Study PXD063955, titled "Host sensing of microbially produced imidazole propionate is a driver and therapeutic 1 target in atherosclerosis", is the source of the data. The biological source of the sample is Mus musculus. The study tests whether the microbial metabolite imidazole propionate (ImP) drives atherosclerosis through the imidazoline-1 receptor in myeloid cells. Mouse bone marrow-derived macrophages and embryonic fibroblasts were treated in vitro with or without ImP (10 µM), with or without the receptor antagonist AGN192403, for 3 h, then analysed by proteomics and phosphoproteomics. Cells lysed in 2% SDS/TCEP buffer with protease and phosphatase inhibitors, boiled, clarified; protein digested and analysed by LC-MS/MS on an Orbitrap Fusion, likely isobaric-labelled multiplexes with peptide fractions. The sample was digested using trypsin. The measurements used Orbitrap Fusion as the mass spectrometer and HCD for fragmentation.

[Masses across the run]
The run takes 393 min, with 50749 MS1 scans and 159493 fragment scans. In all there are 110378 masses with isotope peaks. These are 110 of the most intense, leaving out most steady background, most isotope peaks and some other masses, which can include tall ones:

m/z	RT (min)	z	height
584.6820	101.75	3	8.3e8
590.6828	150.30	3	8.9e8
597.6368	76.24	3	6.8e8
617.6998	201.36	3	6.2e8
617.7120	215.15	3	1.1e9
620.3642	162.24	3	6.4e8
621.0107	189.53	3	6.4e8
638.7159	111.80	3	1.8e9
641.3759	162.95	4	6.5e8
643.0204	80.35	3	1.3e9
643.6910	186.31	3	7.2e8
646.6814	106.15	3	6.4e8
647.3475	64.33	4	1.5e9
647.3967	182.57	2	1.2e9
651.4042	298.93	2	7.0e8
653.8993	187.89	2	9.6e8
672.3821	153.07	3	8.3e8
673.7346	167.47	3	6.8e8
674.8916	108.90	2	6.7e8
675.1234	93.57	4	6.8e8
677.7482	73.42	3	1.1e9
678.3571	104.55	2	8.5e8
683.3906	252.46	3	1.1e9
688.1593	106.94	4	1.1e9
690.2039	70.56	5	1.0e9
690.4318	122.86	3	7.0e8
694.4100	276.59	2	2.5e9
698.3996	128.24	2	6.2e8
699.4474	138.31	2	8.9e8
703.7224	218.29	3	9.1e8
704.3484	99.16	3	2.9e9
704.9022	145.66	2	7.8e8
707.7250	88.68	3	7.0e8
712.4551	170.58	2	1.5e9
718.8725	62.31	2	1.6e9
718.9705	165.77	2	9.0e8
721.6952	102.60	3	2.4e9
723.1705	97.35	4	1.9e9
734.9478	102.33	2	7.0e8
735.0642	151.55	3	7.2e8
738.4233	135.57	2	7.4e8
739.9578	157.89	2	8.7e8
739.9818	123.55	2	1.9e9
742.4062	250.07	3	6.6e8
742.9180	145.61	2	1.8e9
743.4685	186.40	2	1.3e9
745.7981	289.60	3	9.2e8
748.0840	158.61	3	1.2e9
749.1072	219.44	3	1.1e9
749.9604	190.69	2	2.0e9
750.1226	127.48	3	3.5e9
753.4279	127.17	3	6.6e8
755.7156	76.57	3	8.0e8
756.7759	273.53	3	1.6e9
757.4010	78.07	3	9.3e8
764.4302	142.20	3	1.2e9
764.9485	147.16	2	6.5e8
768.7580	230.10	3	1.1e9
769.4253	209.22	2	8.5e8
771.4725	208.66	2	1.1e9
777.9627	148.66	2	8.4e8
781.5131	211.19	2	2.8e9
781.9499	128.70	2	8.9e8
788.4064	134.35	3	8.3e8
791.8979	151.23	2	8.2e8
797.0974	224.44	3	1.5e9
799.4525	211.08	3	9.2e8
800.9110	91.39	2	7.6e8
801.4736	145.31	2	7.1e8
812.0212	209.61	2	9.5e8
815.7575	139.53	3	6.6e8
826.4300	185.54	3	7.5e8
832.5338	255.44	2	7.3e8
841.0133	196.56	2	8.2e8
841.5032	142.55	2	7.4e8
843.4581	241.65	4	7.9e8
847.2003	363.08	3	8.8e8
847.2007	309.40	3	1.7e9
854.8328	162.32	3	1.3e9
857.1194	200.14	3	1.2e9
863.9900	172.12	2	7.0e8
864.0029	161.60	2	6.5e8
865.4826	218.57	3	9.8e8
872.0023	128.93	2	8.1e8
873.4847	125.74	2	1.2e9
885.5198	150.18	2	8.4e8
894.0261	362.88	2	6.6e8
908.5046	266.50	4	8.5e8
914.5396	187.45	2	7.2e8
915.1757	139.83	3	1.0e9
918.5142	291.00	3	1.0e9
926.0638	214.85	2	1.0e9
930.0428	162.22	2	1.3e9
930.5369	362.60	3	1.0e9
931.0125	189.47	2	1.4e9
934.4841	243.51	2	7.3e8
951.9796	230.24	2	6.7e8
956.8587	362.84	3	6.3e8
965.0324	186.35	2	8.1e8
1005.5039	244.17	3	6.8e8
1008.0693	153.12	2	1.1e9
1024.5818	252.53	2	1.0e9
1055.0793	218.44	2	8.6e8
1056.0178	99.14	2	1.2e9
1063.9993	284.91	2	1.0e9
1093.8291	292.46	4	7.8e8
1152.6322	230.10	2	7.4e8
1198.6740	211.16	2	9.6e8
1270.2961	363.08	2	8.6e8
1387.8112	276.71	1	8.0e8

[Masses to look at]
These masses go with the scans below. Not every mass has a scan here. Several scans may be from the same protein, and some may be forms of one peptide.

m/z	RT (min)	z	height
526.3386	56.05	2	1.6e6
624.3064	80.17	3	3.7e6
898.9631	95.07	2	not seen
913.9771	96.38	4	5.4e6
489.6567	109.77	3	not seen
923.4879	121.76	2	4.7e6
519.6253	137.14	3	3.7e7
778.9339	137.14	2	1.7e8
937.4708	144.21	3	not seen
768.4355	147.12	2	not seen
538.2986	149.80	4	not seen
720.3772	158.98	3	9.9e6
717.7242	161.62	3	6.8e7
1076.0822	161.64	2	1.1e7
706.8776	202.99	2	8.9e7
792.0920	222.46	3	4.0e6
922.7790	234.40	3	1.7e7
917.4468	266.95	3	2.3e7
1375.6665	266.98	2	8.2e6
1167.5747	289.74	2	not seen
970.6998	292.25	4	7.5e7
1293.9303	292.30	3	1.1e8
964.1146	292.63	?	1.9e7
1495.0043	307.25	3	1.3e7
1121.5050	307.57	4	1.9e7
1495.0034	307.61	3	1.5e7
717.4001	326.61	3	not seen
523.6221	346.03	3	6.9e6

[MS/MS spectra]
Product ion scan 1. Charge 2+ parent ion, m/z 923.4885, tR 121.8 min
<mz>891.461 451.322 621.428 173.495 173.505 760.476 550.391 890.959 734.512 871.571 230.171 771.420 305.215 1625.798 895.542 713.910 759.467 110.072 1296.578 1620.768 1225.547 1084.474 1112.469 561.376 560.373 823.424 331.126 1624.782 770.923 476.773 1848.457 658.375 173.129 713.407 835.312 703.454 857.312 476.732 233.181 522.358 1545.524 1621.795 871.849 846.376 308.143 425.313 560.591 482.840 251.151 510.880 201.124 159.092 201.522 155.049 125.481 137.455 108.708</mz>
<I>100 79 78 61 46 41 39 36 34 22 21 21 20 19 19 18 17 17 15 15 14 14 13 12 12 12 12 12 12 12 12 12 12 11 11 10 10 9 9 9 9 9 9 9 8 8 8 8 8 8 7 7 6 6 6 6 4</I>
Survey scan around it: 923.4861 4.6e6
Best match: SLTNDWEEHLAVK[TMTpro] (99%)
Fragment annotation: 110.07 (immonium H), 159.09 (immonium W), 173.13 (a2+), 201.12 (b2+), 305.22 (intact tag), 331.13 (internal-TND), 451.32 (y1+), 550.39 (y2+), 621.43 (y3+), 658.38 (y8++), 734.51 (y4+), 823.42 (y11++), 846.38 (b7+), 871.57 (y5+), 1084.47 (a9+), 1112.47 (b9+), 1225.55 (b10+), 1296.58 (b11+)

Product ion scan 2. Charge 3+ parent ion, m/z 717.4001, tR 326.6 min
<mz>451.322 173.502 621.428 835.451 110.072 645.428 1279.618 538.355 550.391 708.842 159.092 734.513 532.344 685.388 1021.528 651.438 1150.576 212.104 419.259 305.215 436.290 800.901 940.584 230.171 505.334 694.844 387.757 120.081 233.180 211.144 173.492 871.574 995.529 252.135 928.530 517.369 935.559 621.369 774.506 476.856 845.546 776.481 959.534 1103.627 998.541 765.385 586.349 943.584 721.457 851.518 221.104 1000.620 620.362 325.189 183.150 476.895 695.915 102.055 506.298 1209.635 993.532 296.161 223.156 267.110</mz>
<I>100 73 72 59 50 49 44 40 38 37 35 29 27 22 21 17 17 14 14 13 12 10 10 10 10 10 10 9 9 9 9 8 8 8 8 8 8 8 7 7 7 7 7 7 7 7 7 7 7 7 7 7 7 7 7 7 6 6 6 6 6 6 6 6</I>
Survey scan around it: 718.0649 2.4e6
Against scan 1, the neutral mass is about 304.22 Da heavier. The peaks in common include that scan's y1+, y2+, y3+, y4+ and y5+. Shifted by that mass: scan 1's b2+ to 505.33, b7+ to 1150.58.
Best match: [TMTpro]-SLTNDWEEHLAVK[TMTpro] (90%)
Fragment annotation: 102.06 (immonium E), 110.07 (immonium H), 159.09 (immonium W), 267.11 (internal-EH), 305.22 (intact tag), 436.29 (y5++), 451.32 (y1+), 505.33 (b2+), 550.39 (y2+), 621.43 (y3+), 708.84 (b9++), 734.51 (y4+), 765.39 (b10++), 800.90 (b11++), 835.45 (b5+), 871.57 (y5+), 993.53 (a6+), 1000.62 (y6+), 1021.53 (b6+), 1150.58 (b7+), 1279.62 (b8+)

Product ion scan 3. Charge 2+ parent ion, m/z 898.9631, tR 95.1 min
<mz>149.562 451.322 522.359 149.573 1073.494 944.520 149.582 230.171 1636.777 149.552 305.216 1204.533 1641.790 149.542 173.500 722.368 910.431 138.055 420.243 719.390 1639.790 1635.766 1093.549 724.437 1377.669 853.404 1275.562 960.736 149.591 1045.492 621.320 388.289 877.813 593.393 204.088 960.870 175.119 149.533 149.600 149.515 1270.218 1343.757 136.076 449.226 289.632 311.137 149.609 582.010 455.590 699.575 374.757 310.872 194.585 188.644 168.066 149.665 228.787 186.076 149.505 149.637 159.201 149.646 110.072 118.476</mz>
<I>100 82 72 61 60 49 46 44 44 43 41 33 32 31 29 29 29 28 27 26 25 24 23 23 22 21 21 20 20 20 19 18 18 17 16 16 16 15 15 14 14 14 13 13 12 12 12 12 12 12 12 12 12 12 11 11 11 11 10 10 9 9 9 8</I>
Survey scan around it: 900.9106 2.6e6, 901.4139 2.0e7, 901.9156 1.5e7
Best match: [TMTpro]-DNSTMGYMAAK[TMTpro] (99%)
Fragment annotation: 136.08 (immonium Y), 305.22 (intact tag), 420.24 (b1+), 451.32 (y1+), 522.36 (y2+), 593.39 (y3+), 621.32 (b3+), 722.37 (b4+), 724.44 (y4+), 853.40 (b5+), 910.43 (b6+), 944.52 (y6+), 1045.49 (a7+), 1073.49 (b7+), 1204.53 (b8+), 1275.56 (b9+)

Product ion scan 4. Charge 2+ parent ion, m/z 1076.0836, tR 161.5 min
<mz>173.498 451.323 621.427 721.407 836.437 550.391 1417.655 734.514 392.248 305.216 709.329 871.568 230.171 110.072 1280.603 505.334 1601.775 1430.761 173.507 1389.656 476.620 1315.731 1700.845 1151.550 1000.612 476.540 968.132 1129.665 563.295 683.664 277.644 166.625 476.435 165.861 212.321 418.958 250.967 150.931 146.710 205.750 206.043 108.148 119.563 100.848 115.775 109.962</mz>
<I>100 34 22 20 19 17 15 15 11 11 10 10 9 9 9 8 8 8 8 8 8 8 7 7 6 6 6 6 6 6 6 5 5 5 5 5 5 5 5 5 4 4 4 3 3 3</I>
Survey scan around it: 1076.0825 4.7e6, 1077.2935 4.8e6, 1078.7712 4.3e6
Relative to scan 2, this peptide measures about 0.97 Da heavier. The peaks in common include that scan's b2+, y1+, y2+, y3+, y4+, y5+ and y6+. Moved by the same mass, divided by the ion's charge: that scan's b5+ to 836.44, b7+ to 1151.55, b8+ to 1280.60, b9++ to 709.33.
Best match: [TMTpro]-SLTN[Deamidated]DWEEHLAVK[TMTpro] (98%)
Fragment annotation: 110.07 (immonium H), 305.22 (intact tag), 392.25 (b1+), 451.32 (y1+), 505.33 (b2+), 550.39 (y2+), 621.43 (y3+), 709.33 (b9++), 721.41 (b4+), 734.51 (y4+), 836.44 (b5+), 871.57 (y5+), 1000.61 (y6+), 1129.67 (y7+), 1151.55 (b7+), 1280.60 (b8+), 1315.73 (y8+), 1389.66 (a9+), 1417.66 (b9+), 1430.76 (y9+), 1601.78 (b11+), 1700.85 (b12+)

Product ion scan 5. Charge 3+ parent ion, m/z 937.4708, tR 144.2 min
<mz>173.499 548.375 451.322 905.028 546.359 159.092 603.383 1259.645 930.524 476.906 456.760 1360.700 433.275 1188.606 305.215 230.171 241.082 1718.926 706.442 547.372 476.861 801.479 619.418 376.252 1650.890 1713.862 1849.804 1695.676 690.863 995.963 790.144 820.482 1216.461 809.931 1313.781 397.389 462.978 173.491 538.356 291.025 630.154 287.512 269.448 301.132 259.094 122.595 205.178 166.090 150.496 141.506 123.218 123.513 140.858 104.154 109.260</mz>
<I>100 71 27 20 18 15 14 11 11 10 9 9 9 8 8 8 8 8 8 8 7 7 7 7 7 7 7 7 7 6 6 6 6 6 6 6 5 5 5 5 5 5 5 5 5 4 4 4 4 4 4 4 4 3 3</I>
Best match: [TMTpro]-AGLGPTEEEATGEEEWNSAPK[TMTpro] (99%)
Fragment annotation: 159.09 (immonium W), 241.08 (internal-EE-H2O), 259.09 (internal-EE), 301.13 (internal-WN), 305.22 (intact tag), 376.25 (b1+), 433.28 (b2+), 451.32 (y1+), 546.36 (b3+), 548.38 (y2+), 603.38 (b4+), 619.42 (y3+), 706.44 (y4+), 801.48 (b6+), 820.48 (y5+), 930.52 (b7+), 1188.61 (b9+), 1259.65 (b10+), 1360.70 (b11+)

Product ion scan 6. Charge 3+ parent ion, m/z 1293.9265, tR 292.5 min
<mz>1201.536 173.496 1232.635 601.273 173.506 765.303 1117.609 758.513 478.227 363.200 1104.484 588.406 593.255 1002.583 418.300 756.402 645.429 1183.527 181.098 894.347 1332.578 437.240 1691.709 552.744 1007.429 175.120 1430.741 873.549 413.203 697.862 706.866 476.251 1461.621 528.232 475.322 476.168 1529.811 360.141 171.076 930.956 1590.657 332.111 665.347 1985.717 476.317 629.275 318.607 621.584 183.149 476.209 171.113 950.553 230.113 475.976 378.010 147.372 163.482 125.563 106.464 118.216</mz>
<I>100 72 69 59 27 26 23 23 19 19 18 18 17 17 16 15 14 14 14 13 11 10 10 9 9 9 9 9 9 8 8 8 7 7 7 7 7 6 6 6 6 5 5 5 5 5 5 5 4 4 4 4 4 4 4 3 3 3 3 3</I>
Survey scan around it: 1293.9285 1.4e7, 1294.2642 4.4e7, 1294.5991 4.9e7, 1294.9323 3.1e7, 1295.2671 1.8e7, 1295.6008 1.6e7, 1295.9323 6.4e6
Best match: [TMTpro]-LGLGIDEDDPTVDDTSAAVTEEMPPLEGDDDTSR (99%)
Fragment annotation: 171.11 (internal-GL), 175.12 (y1+), 230.11 (internal-SAA), 332.11 (internal-DDT), 360.14 (internal-TEE), 363.20 (y3+), 413.20 (internal-DPTV), 418.30 (b1+), 437.24 (internal-PPLE), 475.32 (b2+), 478.23 (y4+), 528.23 (internal-PTVDD), 552.74 (y10++), 588.41 (b3+), 593.26 (y5+), 601.27 (y11++), 629.28 (internal-PTVDDT), 645.43 (b4+), 758.51 (b5+), 765.30 (y7+), 894.35 (y8+), 1002.58 (b7+), 1007.43 (y9+), 1104.48 (y10+), 1117.61 (b8+), 1183.53 (y11-H2O+), 1201.54 (y11+), 1232.64 (b9+), 1332.58 (y12+), 1430.74 (b11+), 1461.62 (y13+), 1529.81 (b12+), 1590.66 (y14+), 1691.71 (y15+)

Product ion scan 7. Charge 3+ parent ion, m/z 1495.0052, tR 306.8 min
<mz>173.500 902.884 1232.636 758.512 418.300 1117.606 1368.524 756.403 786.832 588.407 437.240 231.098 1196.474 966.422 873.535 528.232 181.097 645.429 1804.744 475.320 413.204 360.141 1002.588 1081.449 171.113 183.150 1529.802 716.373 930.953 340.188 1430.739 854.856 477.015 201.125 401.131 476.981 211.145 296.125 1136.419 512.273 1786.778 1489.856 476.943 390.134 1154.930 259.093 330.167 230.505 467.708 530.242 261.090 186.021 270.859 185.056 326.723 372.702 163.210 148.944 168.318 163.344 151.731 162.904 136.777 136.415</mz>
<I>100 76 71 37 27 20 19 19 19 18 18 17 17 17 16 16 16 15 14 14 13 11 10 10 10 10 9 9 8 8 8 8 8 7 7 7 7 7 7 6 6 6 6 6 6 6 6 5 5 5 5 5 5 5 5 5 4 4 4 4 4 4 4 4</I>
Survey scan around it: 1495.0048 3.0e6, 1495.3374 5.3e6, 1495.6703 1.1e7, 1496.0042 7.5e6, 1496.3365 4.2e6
Relative to scan 6, this peptide measures about 603.24 Da heavier. Recurring here: scan 6's b3+, b4+, b5+, b7+, b8+, b9+, b11+ and b12+. Moved by the same mass: that scan's y3+ to 966.42 (y8+ here), y4+ to 1081.45 (y9+ here), y5+ to 1196.47 (y10+ here), y7+ to 1368.52 (y12+ here), y11+ to 1804.74 (y16+ here).
Best match: [TMTpro]-LGLGIDEDDPTVDDTSAAVTEEMPPLEGDDDTSRMEEVD (90%)
Fragment annotation: 171.11 (internal-GL), 183.15 (internal-PL-CO), 201.13 (internal-TV), 211.15 (internal-PL), 231.10 (internal-TE), 259.09 (internal-EE), 261.09 (internal-EM), 330.17 (internal-VTE), 340.19 (internal-PLE), 360.14 (internal-TEE), 390.13 (internal-EEM), 413.20 (internal-DPTV), 418.30 (b1+), 437.24 (internal-PPLE), 475.32 (b2+), 528.23 (internal-PTVDD), 588.41 (b3+), 645.43 (b4+), 758.51 (b5+), 873.54 (b6+), 902.88 (y16++), 966.42 (y8+), 1002.59 (b7+), 1081.45 (y9+), 1117.61 (b8+), 1196.47 (y10+), 1232.64 (b9+), 1368.52 (y12+), 1430.74 (b11+), 1529.80 (b12+), 1804.74 (y16+)

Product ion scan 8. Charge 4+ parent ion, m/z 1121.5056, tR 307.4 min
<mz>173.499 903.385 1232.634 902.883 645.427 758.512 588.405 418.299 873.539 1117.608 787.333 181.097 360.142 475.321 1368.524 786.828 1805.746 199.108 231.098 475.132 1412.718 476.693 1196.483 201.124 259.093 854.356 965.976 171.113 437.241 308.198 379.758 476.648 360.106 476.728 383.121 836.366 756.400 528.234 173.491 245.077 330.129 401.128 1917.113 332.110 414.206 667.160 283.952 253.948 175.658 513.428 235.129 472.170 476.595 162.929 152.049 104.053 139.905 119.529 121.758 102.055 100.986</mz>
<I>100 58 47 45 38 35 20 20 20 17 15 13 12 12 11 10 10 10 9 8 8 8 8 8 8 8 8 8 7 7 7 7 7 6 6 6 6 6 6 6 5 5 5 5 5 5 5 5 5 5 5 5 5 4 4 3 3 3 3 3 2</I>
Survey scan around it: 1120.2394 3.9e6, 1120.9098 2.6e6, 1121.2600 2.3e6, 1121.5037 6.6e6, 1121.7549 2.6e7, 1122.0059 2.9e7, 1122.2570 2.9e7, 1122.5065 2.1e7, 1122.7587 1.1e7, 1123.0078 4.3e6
The same neutral mass as scan 7, in a different charge state. Shared peaks include that scan's b4+, b5+, b6+, b8+, b9+, y10+, y12+ and y16++.
Best match: [TMTpro]-LGLGIDEDDPTVDDTSAAVTEEMPPLEGDDDTSRMEEVD (90%)
Fragment annotation: 102.06 (immonium E), 104.05 (immonium M), 171.11 (internal-GL), 181.10 (internal-PT-H2O), 199.11 (internal-PT), 201.12 (internal-TV), 231.10 (internal-TE), 245.08 (internal-DE), 259.09 (internal-EE), 308.20 (internal-PPL), 330.13 (internal-VDD), 332.11 (internal-DDT), 360.11 (internal-DED), 360.14 (internal-TEE), 418.30 (b1+), 437.24 (internal-PPLE), 475.13 (internal-DEDD), 475.32 (b2+), 528.23 (internal-PTVDD), 588.41 (b3+), 645.43 (b4+), 758.51 (b5+), 854.36 (y15++), 873.54 (b6+), 902.88 (y16++), 903.39 (y16++ isotope), 1117.61 (b8+), 1196.48 (y10+), 1232.63 (b9+), 1368.52 (y12+), 1412.72 (b11-H2O+), 1805.75 (y33++)

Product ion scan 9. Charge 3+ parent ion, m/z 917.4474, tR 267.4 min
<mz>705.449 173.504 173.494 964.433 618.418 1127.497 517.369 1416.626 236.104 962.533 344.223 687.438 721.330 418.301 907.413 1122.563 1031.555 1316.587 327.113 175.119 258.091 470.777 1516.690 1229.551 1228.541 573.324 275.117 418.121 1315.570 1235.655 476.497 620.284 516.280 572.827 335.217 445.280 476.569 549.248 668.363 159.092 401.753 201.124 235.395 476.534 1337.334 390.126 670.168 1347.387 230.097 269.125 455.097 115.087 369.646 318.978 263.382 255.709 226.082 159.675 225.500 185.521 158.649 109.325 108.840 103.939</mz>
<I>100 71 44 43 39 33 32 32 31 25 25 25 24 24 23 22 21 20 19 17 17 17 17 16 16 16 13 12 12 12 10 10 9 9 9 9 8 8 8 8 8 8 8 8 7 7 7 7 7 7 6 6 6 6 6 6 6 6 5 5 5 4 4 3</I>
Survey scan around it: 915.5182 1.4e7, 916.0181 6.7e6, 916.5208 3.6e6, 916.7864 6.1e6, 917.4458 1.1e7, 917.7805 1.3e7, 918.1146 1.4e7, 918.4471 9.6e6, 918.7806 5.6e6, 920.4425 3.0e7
Best match: [TMTpro]-LVTSPC[Carbamidomethyl]C[Carbamidomethyl]IVTSTYGWTANMER (99%)
Fragment annotation: 159.09 (immonium W), 175.12 (y1+), 201.12 (internal-VT), 230.10 (internal-PC[Carbamidomethyl]-CO), 258.09 (internal-PC[Carbamidomethyl]), 418.12 (internal-PC[Carbamidomethyl]C[Carbamidomethyl]), 418.30 (b1+), 517.37 (b2+), 549.25 (y4+), 618.42 (b3+), 620.28 (y5+), 687.44 (b4-H2O+), 705.45 (b4+), 721.33 (y6+), 907.41 (y7+), 962.53 (b6+), 964.43 (y8+), 1122.56 (b7+), 1127.50 (y9+), 1228.54 (y10+), 1229.55 (y10+ isotope), 1235.66 (b8+), 1315.57 (y11+), 1416.63 (y12+)

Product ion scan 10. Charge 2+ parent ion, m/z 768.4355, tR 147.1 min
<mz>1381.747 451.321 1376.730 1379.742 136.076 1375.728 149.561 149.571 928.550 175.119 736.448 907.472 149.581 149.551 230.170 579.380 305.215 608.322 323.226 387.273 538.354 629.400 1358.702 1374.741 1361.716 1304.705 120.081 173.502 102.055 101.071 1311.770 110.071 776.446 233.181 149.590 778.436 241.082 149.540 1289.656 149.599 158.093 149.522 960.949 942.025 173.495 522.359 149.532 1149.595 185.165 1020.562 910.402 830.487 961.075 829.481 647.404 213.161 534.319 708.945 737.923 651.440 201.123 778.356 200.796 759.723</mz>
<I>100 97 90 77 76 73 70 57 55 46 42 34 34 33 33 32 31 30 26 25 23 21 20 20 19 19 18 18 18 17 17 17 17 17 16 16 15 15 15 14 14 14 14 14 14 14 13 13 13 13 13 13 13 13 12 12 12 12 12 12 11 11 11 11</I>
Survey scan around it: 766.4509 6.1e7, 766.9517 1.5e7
Best match: [TMTpro]-STDVAELEVLR (99%)
Fragment annotation: 102.06 (immonium E), 158.09 (y1-NH3+), 175.12 (y1+), 305.22 (intact tag), 387.27 (y3+), 608.32 (b3+), 629.40 (y5+), 778.44 (b5+), 829.48 (y7+), 830.49 (y7+ isotope), 907.47 (b6+), 928.55 (y8+), 1020.56 (b7+), 1149.60 (b8+)

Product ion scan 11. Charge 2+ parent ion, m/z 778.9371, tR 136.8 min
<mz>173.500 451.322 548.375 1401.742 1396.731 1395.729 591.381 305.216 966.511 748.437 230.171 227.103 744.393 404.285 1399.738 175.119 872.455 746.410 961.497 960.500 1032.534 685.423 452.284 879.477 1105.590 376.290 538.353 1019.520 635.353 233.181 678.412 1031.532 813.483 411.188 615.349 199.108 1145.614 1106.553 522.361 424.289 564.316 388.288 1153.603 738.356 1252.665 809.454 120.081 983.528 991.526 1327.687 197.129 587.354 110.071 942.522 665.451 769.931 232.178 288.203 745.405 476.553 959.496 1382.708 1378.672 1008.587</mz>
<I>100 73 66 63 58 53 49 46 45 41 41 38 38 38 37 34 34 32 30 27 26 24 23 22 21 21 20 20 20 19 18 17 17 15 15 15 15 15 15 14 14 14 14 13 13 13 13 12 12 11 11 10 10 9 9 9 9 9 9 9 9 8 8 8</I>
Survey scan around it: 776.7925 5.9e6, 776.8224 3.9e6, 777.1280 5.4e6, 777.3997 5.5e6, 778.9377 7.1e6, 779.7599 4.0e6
Best match: [TMTpro]-FYEQFSK[TMTpro] (99%)
Fragment annotation: 120.08 (immonium F), 305.22 (intact tag), 424.29 (a1+), 451.32 (y1+), 452.28 (b1+), 538.35 (y2+), 587.35 (a2+), 615.35 (b2+), 685.42 (y3+), 744.39 (b3+), 769.93 (precursor-H2O++), 813.48 (y4+), 872.46 (b4+), 942.52 (y5+), 991.53 (a5+), 1019.52 (b5+), 1105.59 (y6+), 1106.55 (b6+)

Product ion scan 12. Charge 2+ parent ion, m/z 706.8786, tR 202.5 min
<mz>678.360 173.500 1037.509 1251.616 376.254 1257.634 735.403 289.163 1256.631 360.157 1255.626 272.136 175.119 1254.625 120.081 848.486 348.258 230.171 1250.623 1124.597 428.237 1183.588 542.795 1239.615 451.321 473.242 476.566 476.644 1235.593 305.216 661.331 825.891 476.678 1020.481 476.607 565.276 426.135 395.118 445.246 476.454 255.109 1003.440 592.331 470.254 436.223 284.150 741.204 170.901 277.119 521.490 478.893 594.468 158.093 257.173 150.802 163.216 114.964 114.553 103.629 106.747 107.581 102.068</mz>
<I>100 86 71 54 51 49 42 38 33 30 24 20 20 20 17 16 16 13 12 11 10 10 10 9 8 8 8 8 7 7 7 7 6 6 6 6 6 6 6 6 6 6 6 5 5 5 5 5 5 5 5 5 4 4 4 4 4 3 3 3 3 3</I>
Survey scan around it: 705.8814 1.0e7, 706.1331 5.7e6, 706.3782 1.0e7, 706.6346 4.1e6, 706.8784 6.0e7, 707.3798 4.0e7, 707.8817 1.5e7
Best match: [TMTpro]-APFDLFENR (99%)
Fragment annotation: 120.08 (immonium F), 158.09 (y1-NH3+), 175.12 (y1+), 272.14 (y2-NH3+), 277.12 (internal-FE), 289.16 (y2+), 305.22 (intact tag), 348.26 (a1+), 360.16 (internal-PFD), 376.25 (b1+), 473.24 (internal-PFDL), 565.28 (y4+), 661.33 (y5-NH3+), 678.36 (y5+), 735.40 (b4+), 848.49 (b5+), 1020.48 (y8-NH3+), 1037.51 (y8+), 1124.60 (b7+)

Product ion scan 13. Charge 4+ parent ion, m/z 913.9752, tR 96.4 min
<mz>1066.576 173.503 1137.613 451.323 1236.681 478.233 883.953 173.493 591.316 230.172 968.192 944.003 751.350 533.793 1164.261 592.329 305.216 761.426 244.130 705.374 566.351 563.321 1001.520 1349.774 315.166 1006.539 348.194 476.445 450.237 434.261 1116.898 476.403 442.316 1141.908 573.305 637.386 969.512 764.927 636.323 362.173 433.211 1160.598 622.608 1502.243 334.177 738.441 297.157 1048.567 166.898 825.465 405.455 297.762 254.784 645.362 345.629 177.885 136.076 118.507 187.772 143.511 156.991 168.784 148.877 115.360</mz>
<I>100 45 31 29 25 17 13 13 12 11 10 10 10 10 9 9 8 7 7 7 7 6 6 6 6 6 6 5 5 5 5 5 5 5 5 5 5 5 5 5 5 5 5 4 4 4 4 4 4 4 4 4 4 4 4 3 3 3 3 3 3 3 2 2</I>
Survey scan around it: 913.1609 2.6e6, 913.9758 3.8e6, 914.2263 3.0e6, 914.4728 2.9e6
Best match: [TMTpro]-ESDDK[TMTpro]PEIEDVGSDEEEEEK[TMTpro]K[TMTpro] (99%)
Fragment annotation: 244.13 (internal-VGS), 305.22 (intact tag), 434.26 (b1+), 442.32 (y2++), 451.32 (y1+), 592.33 (b5++), 636.32 (b3+), 705.37 (b7++), 751.35 (b4+), 764.93 (y7++), 883.95 (b10++), 944.00 (y11++), 968.19 (y17+++), 1001.52 (y12++), 1006.54 (y18+++)

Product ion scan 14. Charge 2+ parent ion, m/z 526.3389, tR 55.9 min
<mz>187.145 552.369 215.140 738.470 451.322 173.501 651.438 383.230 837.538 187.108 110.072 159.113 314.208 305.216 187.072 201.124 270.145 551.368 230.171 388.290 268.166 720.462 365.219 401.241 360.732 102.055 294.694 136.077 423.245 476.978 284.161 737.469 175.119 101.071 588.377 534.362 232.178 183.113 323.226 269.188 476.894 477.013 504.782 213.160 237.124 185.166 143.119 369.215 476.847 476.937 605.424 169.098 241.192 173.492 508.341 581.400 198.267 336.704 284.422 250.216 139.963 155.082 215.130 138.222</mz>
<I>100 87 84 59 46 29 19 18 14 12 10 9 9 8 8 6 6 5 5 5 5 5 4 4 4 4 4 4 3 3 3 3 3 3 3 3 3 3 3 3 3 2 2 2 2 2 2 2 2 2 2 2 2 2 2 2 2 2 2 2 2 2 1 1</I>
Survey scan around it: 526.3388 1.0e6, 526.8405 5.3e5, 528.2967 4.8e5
Best match: TLVSVTK[TMTpro] (98%)
Fragment annotation: 159.11 (internal-VS-CO), 169.10 (internal-VS-H2O), 183.11 (internal-VT-H2O), 185.17 (internal-LV-CO), 187.11 (internal-VS), 187.15 (a2+), 201.12 (internal-VT), 213.16 (internal-LV), 215.14 (b2+), 305.22 (intact tag), 314.21 (b3+), 360.73 (y4-H2O++), 383.23 (b4-H2O+), 401.24 (b4+), 451.32 (y1+), 534.36 (y2-H2O+), 552.37 (y2+), 651.44 (y3+), 720.46 (y4-H2O+), 738.47 (y4+), 837.54 (y5+)

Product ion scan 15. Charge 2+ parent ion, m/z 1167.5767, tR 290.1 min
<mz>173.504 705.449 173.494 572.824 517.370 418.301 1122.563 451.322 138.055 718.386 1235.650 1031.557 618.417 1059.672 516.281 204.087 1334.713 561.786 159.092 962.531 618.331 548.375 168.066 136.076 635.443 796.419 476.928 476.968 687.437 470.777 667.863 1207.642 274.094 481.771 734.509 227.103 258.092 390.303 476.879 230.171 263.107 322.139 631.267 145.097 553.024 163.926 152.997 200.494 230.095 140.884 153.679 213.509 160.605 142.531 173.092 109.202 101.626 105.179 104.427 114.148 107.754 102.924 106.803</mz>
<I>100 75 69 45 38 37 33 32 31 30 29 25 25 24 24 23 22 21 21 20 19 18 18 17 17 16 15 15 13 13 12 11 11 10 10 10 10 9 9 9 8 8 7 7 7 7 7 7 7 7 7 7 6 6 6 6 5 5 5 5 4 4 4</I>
Against scan 9, this peptide measures about 416.18 Da lighter. Shared peaks include that scan's b1+, b2+, b3+, b4+, b6+, b7+ and b8+.
Best match: [TMTpro]-LVTSPC[Carbamidomethyl]C[Carbamidomethyl]IVTSTYGWTAN (90%)
Fragment annotation: 136.08 (immonium Y), 159.09 (immonium W), 322.14 (internal-TYG), 390.30 (a1+), 418.30 (b1+), 517.37 (b2+), 618.42 (b3+), 687.44 (b4-H2O+), 705.45 (b4+), 962.53 (b6+), 1122.56 (b7+), 1235.65 (b8+), 1334.71 (b9+)

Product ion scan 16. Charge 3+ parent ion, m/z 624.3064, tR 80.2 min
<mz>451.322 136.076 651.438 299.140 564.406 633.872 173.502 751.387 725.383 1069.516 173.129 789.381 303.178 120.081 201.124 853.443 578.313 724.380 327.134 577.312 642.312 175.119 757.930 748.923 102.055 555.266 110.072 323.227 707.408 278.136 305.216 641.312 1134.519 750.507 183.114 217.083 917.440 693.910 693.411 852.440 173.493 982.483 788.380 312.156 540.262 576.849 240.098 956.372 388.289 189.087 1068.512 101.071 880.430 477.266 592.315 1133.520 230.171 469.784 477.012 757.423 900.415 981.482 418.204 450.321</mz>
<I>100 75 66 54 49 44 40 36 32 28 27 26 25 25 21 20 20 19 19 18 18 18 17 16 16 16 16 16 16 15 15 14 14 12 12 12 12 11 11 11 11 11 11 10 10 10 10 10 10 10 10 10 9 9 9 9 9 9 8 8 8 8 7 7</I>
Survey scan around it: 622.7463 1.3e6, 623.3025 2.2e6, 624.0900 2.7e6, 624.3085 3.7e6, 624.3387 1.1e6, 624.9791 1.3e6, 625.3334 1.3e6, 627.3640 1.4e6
Best match: YYTSASGDEM[Oxidation]VSLK[TMTpro] (85%)
Fragment annotation: 102.06 (immonium E), 136.08 (immonium Y), 299.14 (a2+), 305.22 (intact tag), 327.13 (b2+), 451.32 (y1+), 564.41 (y2+), 651.44 (y3+), 750.51 (y4+), 956.37 (b9-H2O+)

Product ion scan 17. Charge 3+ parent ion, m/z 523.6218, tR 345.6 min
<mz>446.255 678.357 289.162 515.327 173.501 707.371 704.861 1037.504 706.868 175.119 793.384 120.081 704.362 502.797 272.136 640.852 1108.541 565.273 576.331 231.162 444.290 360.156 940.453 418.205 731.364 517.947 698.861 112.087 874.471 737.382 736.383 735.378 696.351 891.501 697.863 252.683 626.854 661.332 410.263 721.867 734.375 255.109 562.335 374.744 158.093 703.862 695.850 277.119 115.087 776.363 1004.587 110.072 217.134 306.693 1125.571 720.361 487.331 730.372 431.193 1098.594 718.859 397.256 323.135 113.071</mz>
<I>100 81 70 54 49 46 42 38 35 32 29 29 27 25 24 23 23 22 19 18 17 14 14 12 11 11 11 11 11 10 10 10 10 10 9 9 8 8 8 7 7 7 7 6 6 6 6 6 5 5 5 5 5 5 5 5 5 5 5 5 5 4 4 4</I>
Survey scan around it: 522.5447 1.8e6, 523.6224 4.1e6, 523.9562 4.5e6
Compared with scan 12, the neutral mass is about 156.10 Da heavier. The peaks in common include scan 12's y1+, y2+, y4+, y5+ and y8+. Shifted by that mass: that scan's b4+ to 891.50 (b5+ here), b5+ to 1004.59 (b6+ here).
Best match: [TMTpro]-RAPFDLFENR (99%)
Fragment annotation: 112.09 (immonium R-NH3), 120.08 (immonium F), 158.09 (y1-NH3+), 175.12 (y1+), 231.16 (b1++), 272.14 (y2-NH3+), 277.12 (internal-FE), 289.16 (y2+), 306.69 (b3-NH3++), 360.16 (internal-PFD), 418.21 (y3+), 431.19 (internal-APFD), 446.26 (b5++), 502.80 (b6++), 515.33 (b2-NH3+), 517.95 (precursor-NH3+++), 565.27 (y4+), 576.33 (b7++), 640.85 (b8++), 661.33 (y5-NH3+), 678.36 (y5+), 776.36 (y6-NH3+), 793.38 (y6+), 874.47 (b5-NH3+), 891.50 (b5+), 940.45 (y7+), 1004.59 (b6+), 1037.50 (y8+), 1108.54 (y9+)

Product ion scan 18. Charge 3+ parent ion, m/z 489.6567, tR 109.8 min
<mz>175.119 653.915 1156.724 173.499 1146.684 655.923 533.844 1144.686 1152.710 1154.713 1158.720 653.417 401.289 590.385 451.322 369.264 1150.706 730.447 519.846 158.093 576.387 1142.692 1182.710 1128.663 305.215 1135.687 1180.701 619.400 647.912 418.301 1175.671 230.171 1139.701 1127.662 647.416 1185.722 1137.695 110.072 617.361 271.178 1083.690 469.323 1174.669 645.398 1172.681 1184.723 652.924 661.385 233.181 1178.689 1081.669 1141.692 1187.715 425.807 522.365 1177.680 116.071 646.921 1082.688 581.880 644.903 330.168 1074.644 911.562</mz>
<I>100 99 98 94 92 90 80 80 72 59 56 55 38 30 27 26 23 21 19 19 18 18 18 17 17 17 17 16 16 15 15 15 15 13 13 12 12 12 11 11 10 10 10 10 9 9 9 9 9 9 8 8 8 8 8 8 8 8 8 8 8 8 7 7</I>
Best match: [TMTpro]-K[TMTpro]LSELLR (85%)
Fragment annotation: 158.09 (y1-NH3+), 175.12 (y1+), 271.18 (y2-NH3+), 305.22 (intact tag), 330.17 (internal-LSE), 369.26 (b1++), 401.29 (y3+), 425.81 (b2++), 469.32 (b3++), 533.84 (b4++), 590.39 (b5++), 617.36 (y5+), 730.45 (y6+)

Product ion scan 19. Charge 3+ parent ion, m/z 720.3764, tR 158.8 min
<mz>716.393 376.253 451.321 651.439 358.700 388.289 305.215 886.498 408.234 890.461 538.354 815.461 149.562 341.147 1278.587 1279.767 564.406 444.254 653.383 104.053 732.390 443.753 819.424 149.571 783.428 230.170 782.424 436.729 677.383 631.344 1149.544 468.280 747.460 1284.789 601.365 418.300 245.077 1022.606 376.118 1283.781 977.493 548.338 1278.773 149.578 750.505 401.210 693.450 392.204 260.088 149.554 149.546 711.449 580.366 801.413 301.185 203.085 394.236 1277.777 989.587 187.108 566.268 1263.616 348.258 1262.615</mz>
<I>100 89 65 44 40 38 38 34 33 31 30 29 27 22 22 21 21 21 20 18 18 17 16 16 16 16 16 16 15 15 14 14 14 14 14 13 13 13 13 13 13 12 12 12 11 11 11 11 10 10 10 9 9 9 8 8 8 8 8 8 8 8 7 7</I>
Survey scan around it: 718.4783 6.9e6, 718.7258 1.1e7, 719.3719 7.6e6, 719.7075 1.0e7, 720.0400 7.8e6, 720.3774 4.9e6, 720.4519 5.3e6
Relative to scan 16, this peptide measures about 288.21 Da heavier. Recurring here: scan 16's y1+, y2+, y3+ and y4+.
Best match: [TMTpro]-YYTSASGDEMVSLK[TMTpro] (99%)
Fragment annotation: 104.05 (immonium M), 260.09 (internal-SGD), 305.22 (intact tag), 376.12 (internal-DEM), 451.32 (y1+), 468.28 (b1+), 564.41 (y2+), 631.34 (b2+), 651.44 (y3+), 732.39 (b3+), 750.51 (y4+), 801.41 (b4-H2O+), 819.42 (b4+), 890.46 (b5+), 977.49 (b6+), 1149.54 (b8+), 1278.59 (b9+)
Probable second peptide in the scan: [TMTpro]-APQDVAMEDLEDK[TMTpro]S/3 at m/z 719.37, with 538.35 (y2+), 601.37 (b3+), 653.38 (y3+), 716.39 (b4+), 782.42 (y4+), 815.46 (b5+), 886.50 (b6+)

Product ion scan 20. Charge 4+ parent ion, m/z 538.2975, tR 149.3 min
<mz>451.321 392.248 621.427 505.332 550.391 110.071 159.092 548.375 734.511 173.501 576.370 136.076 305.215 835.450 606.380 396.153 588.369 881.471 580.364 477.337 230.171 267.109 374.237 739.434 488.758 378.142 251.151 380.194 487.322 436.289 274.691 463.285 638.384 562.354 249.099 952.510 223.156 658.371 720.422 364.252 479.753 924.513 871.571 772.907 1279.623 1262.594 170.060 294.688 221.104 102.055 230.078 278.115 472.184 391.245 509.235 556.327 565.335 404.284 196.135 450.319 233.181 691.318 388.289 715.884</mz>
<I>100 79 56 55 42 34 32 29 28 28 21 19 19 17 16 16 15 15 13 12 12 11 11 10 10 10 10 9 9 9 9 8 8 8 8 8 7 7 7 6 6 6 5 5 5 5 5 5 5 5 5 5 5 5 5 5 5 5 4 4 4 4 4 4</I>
The same neutral mass as scan 2, in a different charge state, but 177 min earlier. Recurring here: that scan's b5+, b8+, y1+, y2+, y3+, y4+, y5+ and y5++.
Best match: [TMTpro]-SLTNDWEEHLAVK[TMTpro] (99%)
Fragment annotation: 102.06 (immonium E), 110.07 (immonium H), 159.09 (immonium W), 223.16 (internal-HL-CO), 230.08 (internal-ND), 249.10 (internal-EH-H2O), 251.15 (internal-HL), 267.11 (internal-EH), 305.22 (intact tag), 364.25 (a1+), 378.14 (internal-EEH-H2O), 380.19 (internal-EHL), 392.25 (b1+), 396.15 (internal-EEH), 436.29 (y5++), 451.32 (y1+), 477.34 (a2+), 487.32 (b2-H2O+), 505.33 (b2+), 509.24 (internal-EEHL), 550.39 (y2+), 556.33 (y7-H2O++), 565.34 (y7++), 588.37 (b3-H2O+), 606.38 (b3+), 621.43 (y3+), 658.37 (y8++), 715.88 (y9++), 720.42 (b4+), 734.51 (y4+), 772.91 (y10++), 835.45 (b5+), 871.57 (y5+), 1262.59 (b8-NH3+), 1279.62 (b8+)

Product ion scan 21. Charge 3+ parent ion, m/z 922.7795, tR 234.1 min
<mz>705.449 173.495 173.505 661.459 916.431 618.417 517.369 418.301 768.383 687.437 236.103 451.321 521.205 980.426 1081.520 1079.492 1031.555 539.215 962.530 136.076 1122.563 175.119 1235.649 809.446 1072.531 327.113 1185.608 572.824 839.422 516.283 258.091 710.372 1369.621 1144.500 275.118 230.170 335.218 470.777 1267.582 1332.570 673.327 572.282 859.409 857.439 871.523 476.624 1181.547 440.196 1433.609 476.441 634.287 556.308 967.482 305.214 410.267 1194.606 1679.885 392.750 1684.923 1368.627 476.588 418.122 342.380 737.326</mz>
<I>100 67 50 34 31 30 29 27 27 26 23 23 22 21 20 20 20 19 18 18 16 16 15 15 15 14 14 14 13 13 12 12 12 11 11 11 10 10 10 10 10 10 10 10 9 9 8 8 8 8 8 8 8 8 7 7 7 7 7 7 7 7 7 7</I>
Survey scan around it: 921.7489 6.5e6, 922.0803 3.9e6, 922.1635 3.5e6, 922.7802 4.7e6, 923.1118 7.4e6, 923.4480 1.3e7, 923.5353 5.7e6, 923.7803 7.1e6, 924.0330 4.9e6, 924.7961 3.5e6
Compared with scan 9, the neutral mass is about 16.00 Da heavier. The peaks in common include scan 9's b1+, b2+, b3+, b4+, b6+, b7+, b8+ and y1+. Shifted by that mass: that scan's y6+ to 737.33, y8+ to 980.43.
Best match: [TMTpro]-LVTSPC[Carbamidomethyl]C[Carbamidomethyl]IVTSTYGWTANM[Oxidation]ER (99%)
Fragment annotation: 136.08 (immonium Y), 175.12 (y1+), 305.21 (intact tag), 418.12 (internal-PC[Carbamidomethyl]C[Carbamidomethyl]), 418.30 (b1+), 517.37 (b2+), 572.28 (y5-CH4SO+), 618.42 (b3+), 673.33 (y6-CH4SO+), 687.44 (b4-H2O+), 705.45 (b4+), 737.33 (y6+), 859.41 (y7-CH4SO+), 916.43 (y8-CH4SO+), 962.53 (b6+), 980.43 (y8+), 1079.49 (y9-CH4SO+), 1122.56 (b7+), 1235.65 (b8+), 1267.58 (y11-CH4SO+), 1368.63 (y12-CH4SO+)
Probable second peptide in the scan: [TMTpro]-EFEFSQLPLK[TMTpro]/2 at m/z 923.54, with 451.32 (y1+), 661.46 (y3+), 710.37 (b3+), 857.44 (b4+), 1072.53 (b6+), 1185.61 (b7+)

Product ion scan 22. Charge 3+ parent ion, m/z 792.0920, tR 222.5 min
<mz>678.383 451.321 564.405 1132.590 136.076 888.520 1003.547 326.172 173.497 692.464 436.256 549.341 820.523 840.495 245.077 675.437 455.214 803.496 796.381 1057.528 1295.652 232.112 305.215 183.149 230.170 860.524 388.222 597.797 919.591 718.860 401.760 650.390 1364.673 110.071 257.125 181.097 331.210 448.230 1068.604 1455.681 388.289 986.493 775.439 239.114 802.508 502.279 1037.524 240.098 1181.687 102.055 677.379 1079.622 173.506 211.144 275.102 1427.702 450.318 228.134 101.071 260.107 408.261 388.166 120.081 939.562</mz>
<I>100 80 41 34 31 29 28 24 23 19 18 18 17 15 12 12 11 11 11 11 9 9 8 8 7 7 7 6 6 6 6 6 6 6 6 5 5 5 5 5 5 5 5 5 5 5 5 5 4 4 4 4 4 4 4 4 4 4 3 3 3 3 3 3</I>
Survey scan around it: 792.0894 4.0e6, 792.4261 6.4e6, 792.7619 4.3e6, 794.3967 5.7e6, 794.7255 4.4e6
Best match: [TMTpro]-MIEPIDEYC[Carbamidomethyl]VQQLK[TMTpro] (99%)
Fragment annotation: 101.07 (immonium Q), 102.06 (immonium E), 136.08 (immonium Y), 183.15 (internal-PI-CO), 211.14 (internal-PI), 228.13 (internal-VQ), 232.11 (internal-C[Carbamidomethyl]V-CO), 245.08 (internal-DE), 257.13 (internal-QQ), 260.11 (internal-C[Carbamidomethyl]V), 305.22 (intact tag), 326.17 (internal-PID), 388.17 (internal-C[Carbamidomethyl]VQ), 408.26 (a1+), 436.26 (b1+), 451.32 (y1+), 455.21 (internal-EPID), 549.34 (b2+), 564.41 (y2+), 650.39 (a3+), 675.44 (y3-NH3+), 678.38 (b3+), 692.46 (y3+), 775.44 (b4+), 802.51 (y4-H2O+), 803.50 (y4-NH3+), 820.52 (y4+), 860.52 (a5+), 888.52 (b5+), 919.59 (y5+), 1003.55 (b6+), 1079.62 (y6+), 1132.59 (b7+), 1295.65 (b8+), 1455.68 (b9+)

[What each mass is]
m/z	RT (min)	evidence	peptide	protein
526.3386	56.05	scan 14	TLVSVTK[TMTpro]	Hsp90aa1
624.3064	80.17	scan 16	YYTSASGDEM[Oxidation]VSLK[TMTpro]	Hsp90aa1
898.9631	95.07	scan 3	[TMTpro]-DNSTMGYMAAK[TMTpro]	Hsp90aa1
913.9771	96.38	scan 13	[TMTpro]-ESDDK[TMTpro]PEIEDVGSDEEEEEK[TMTpro]K[TMTpro]	Hsp90aa1
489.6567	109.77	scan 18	[TMTpro]-K[TMTpro]LSELLR	Hsp90aa1 (or a close relative)
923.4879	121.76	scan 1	SLTNDWEEHLAVK[TMTpro]	Hsp90aa1
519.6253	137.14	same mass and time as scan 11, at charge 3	[TMTpro]-FYEQFSK[TMTpro]	Hsp90aa1
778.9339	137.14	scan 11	[TMTpro]-FYEQFSK[TMTpro]	Hsp90aa1
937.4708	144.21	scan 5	[TMTpro]-AGLGPTEEEATGEEEWNSAPK[TMTpro]	Timeless
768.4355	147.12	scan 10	[TMTpro]-STDVAELEVLR	Timeless
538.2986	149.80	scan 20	[TMTpro]-SLTNDWEEHLAVK[TMTpro]	Hsp90aa1
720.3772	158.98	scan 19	[TMTpro]-YYTSASGDEMVSLK[TMTpro]	Hsp90aa1
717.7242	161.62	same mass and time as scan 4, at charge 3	[TMTpro]-SLTN[Deamidated]DWEEHLAVK[TMTpro]	Hsp90aa1
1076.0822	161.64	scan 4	[TMTpro]-SLTN[Deamidated]DWEEHLAVK[TMTpro]	Hsp90aa1
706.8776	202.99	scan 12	[TMTpro]-APFDLFENR	Hsp90aa1
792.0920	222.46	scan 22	[TMTpro]-MIEPIDEYC[Carbamidomethyl]VQQLK[TMTpro]	Hsp90aa1
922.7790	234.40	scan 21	[TMTpro]-LVTSPC[Carbamidomethyl]C[Carbamidomethyl]IVTSTYGWTANM[Oxidation]ER	Hsp90aa1
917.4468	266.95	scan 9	[TMTpro]-LVTSPC[Carbamidomethyl]C[Carbamidomethyl]IVTSTYGWTANMER	Hsp90aa1
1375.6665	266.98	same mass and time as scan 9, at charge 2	[TMTpro]-LVTSPC[Carbamidomethyl]C[Carbamidomethyl]IVTSTYGWTANMER	Hsp90aa1
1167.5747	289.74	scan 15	[TMTpro]-LVTSPC[Carbamidomethyl]C[Carbamidomethyl]IVTSTYGWTAN	Hsp90aa1
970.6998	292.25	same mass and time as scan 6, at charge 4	[TMTpro]-LGLGIDEDDPTVDDTSAAVTEEMPPLEGDDDTSR	Hsp90aa1
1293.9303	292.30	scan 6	[TMTpro]-LGLGIDEDDPTVDDTSAAVTEEMPPLEGDDDTSR	Hsp90aa1
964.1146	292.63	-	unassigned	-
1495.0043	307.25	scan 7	[TMTpro]-LGLGIDEDDPTVDDTSAAVTEEMPPLEGDDDTSRMEEVD	Hsp90aa1
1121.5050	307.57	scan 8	[TMTpro]-LGLGIDEDDPTVDDTSAAVTEEMPPLEGDDDTSRMEEVD	Hsp90aa1
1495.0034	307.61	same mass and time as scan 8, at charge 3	[TMTpro]-LGLGIDEDDPTVDDTSAAVTEEMPPLEGDDDTSRMEEVD	Hsp90aa1
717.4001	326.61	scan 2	[TMTpro]-SLTNDWEEHLAVK[TMTpro]	Hsp90aa1
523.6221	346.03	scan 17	[TMTpro]-RAPFDLFENR	Hsp90aa1

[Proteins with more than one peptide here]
- Scans 1, 2, 3, 4, 6, 7, 8, 9, 11, 12, 13, 14, 15, 16, 17, 18, 19, 20, 21 and 22: 14 peptides of Heat shock protein HSP 90-alpha (Hsp90aa1, P07901). These scans cover residues 251-271, 316-328, 347-356, 438-444, 459-479, 522-535, 541-547, 593-613, 622-632 and 695-733 of its 733 residues. 1 of the peptides could also come from a close relative.
- Scans 5 and 10: 2 peptides of Protein timeless homolog (Timeless, Q9R1X4). These scans cover residues 247-257 and 1138-1158 of its 1197 residues.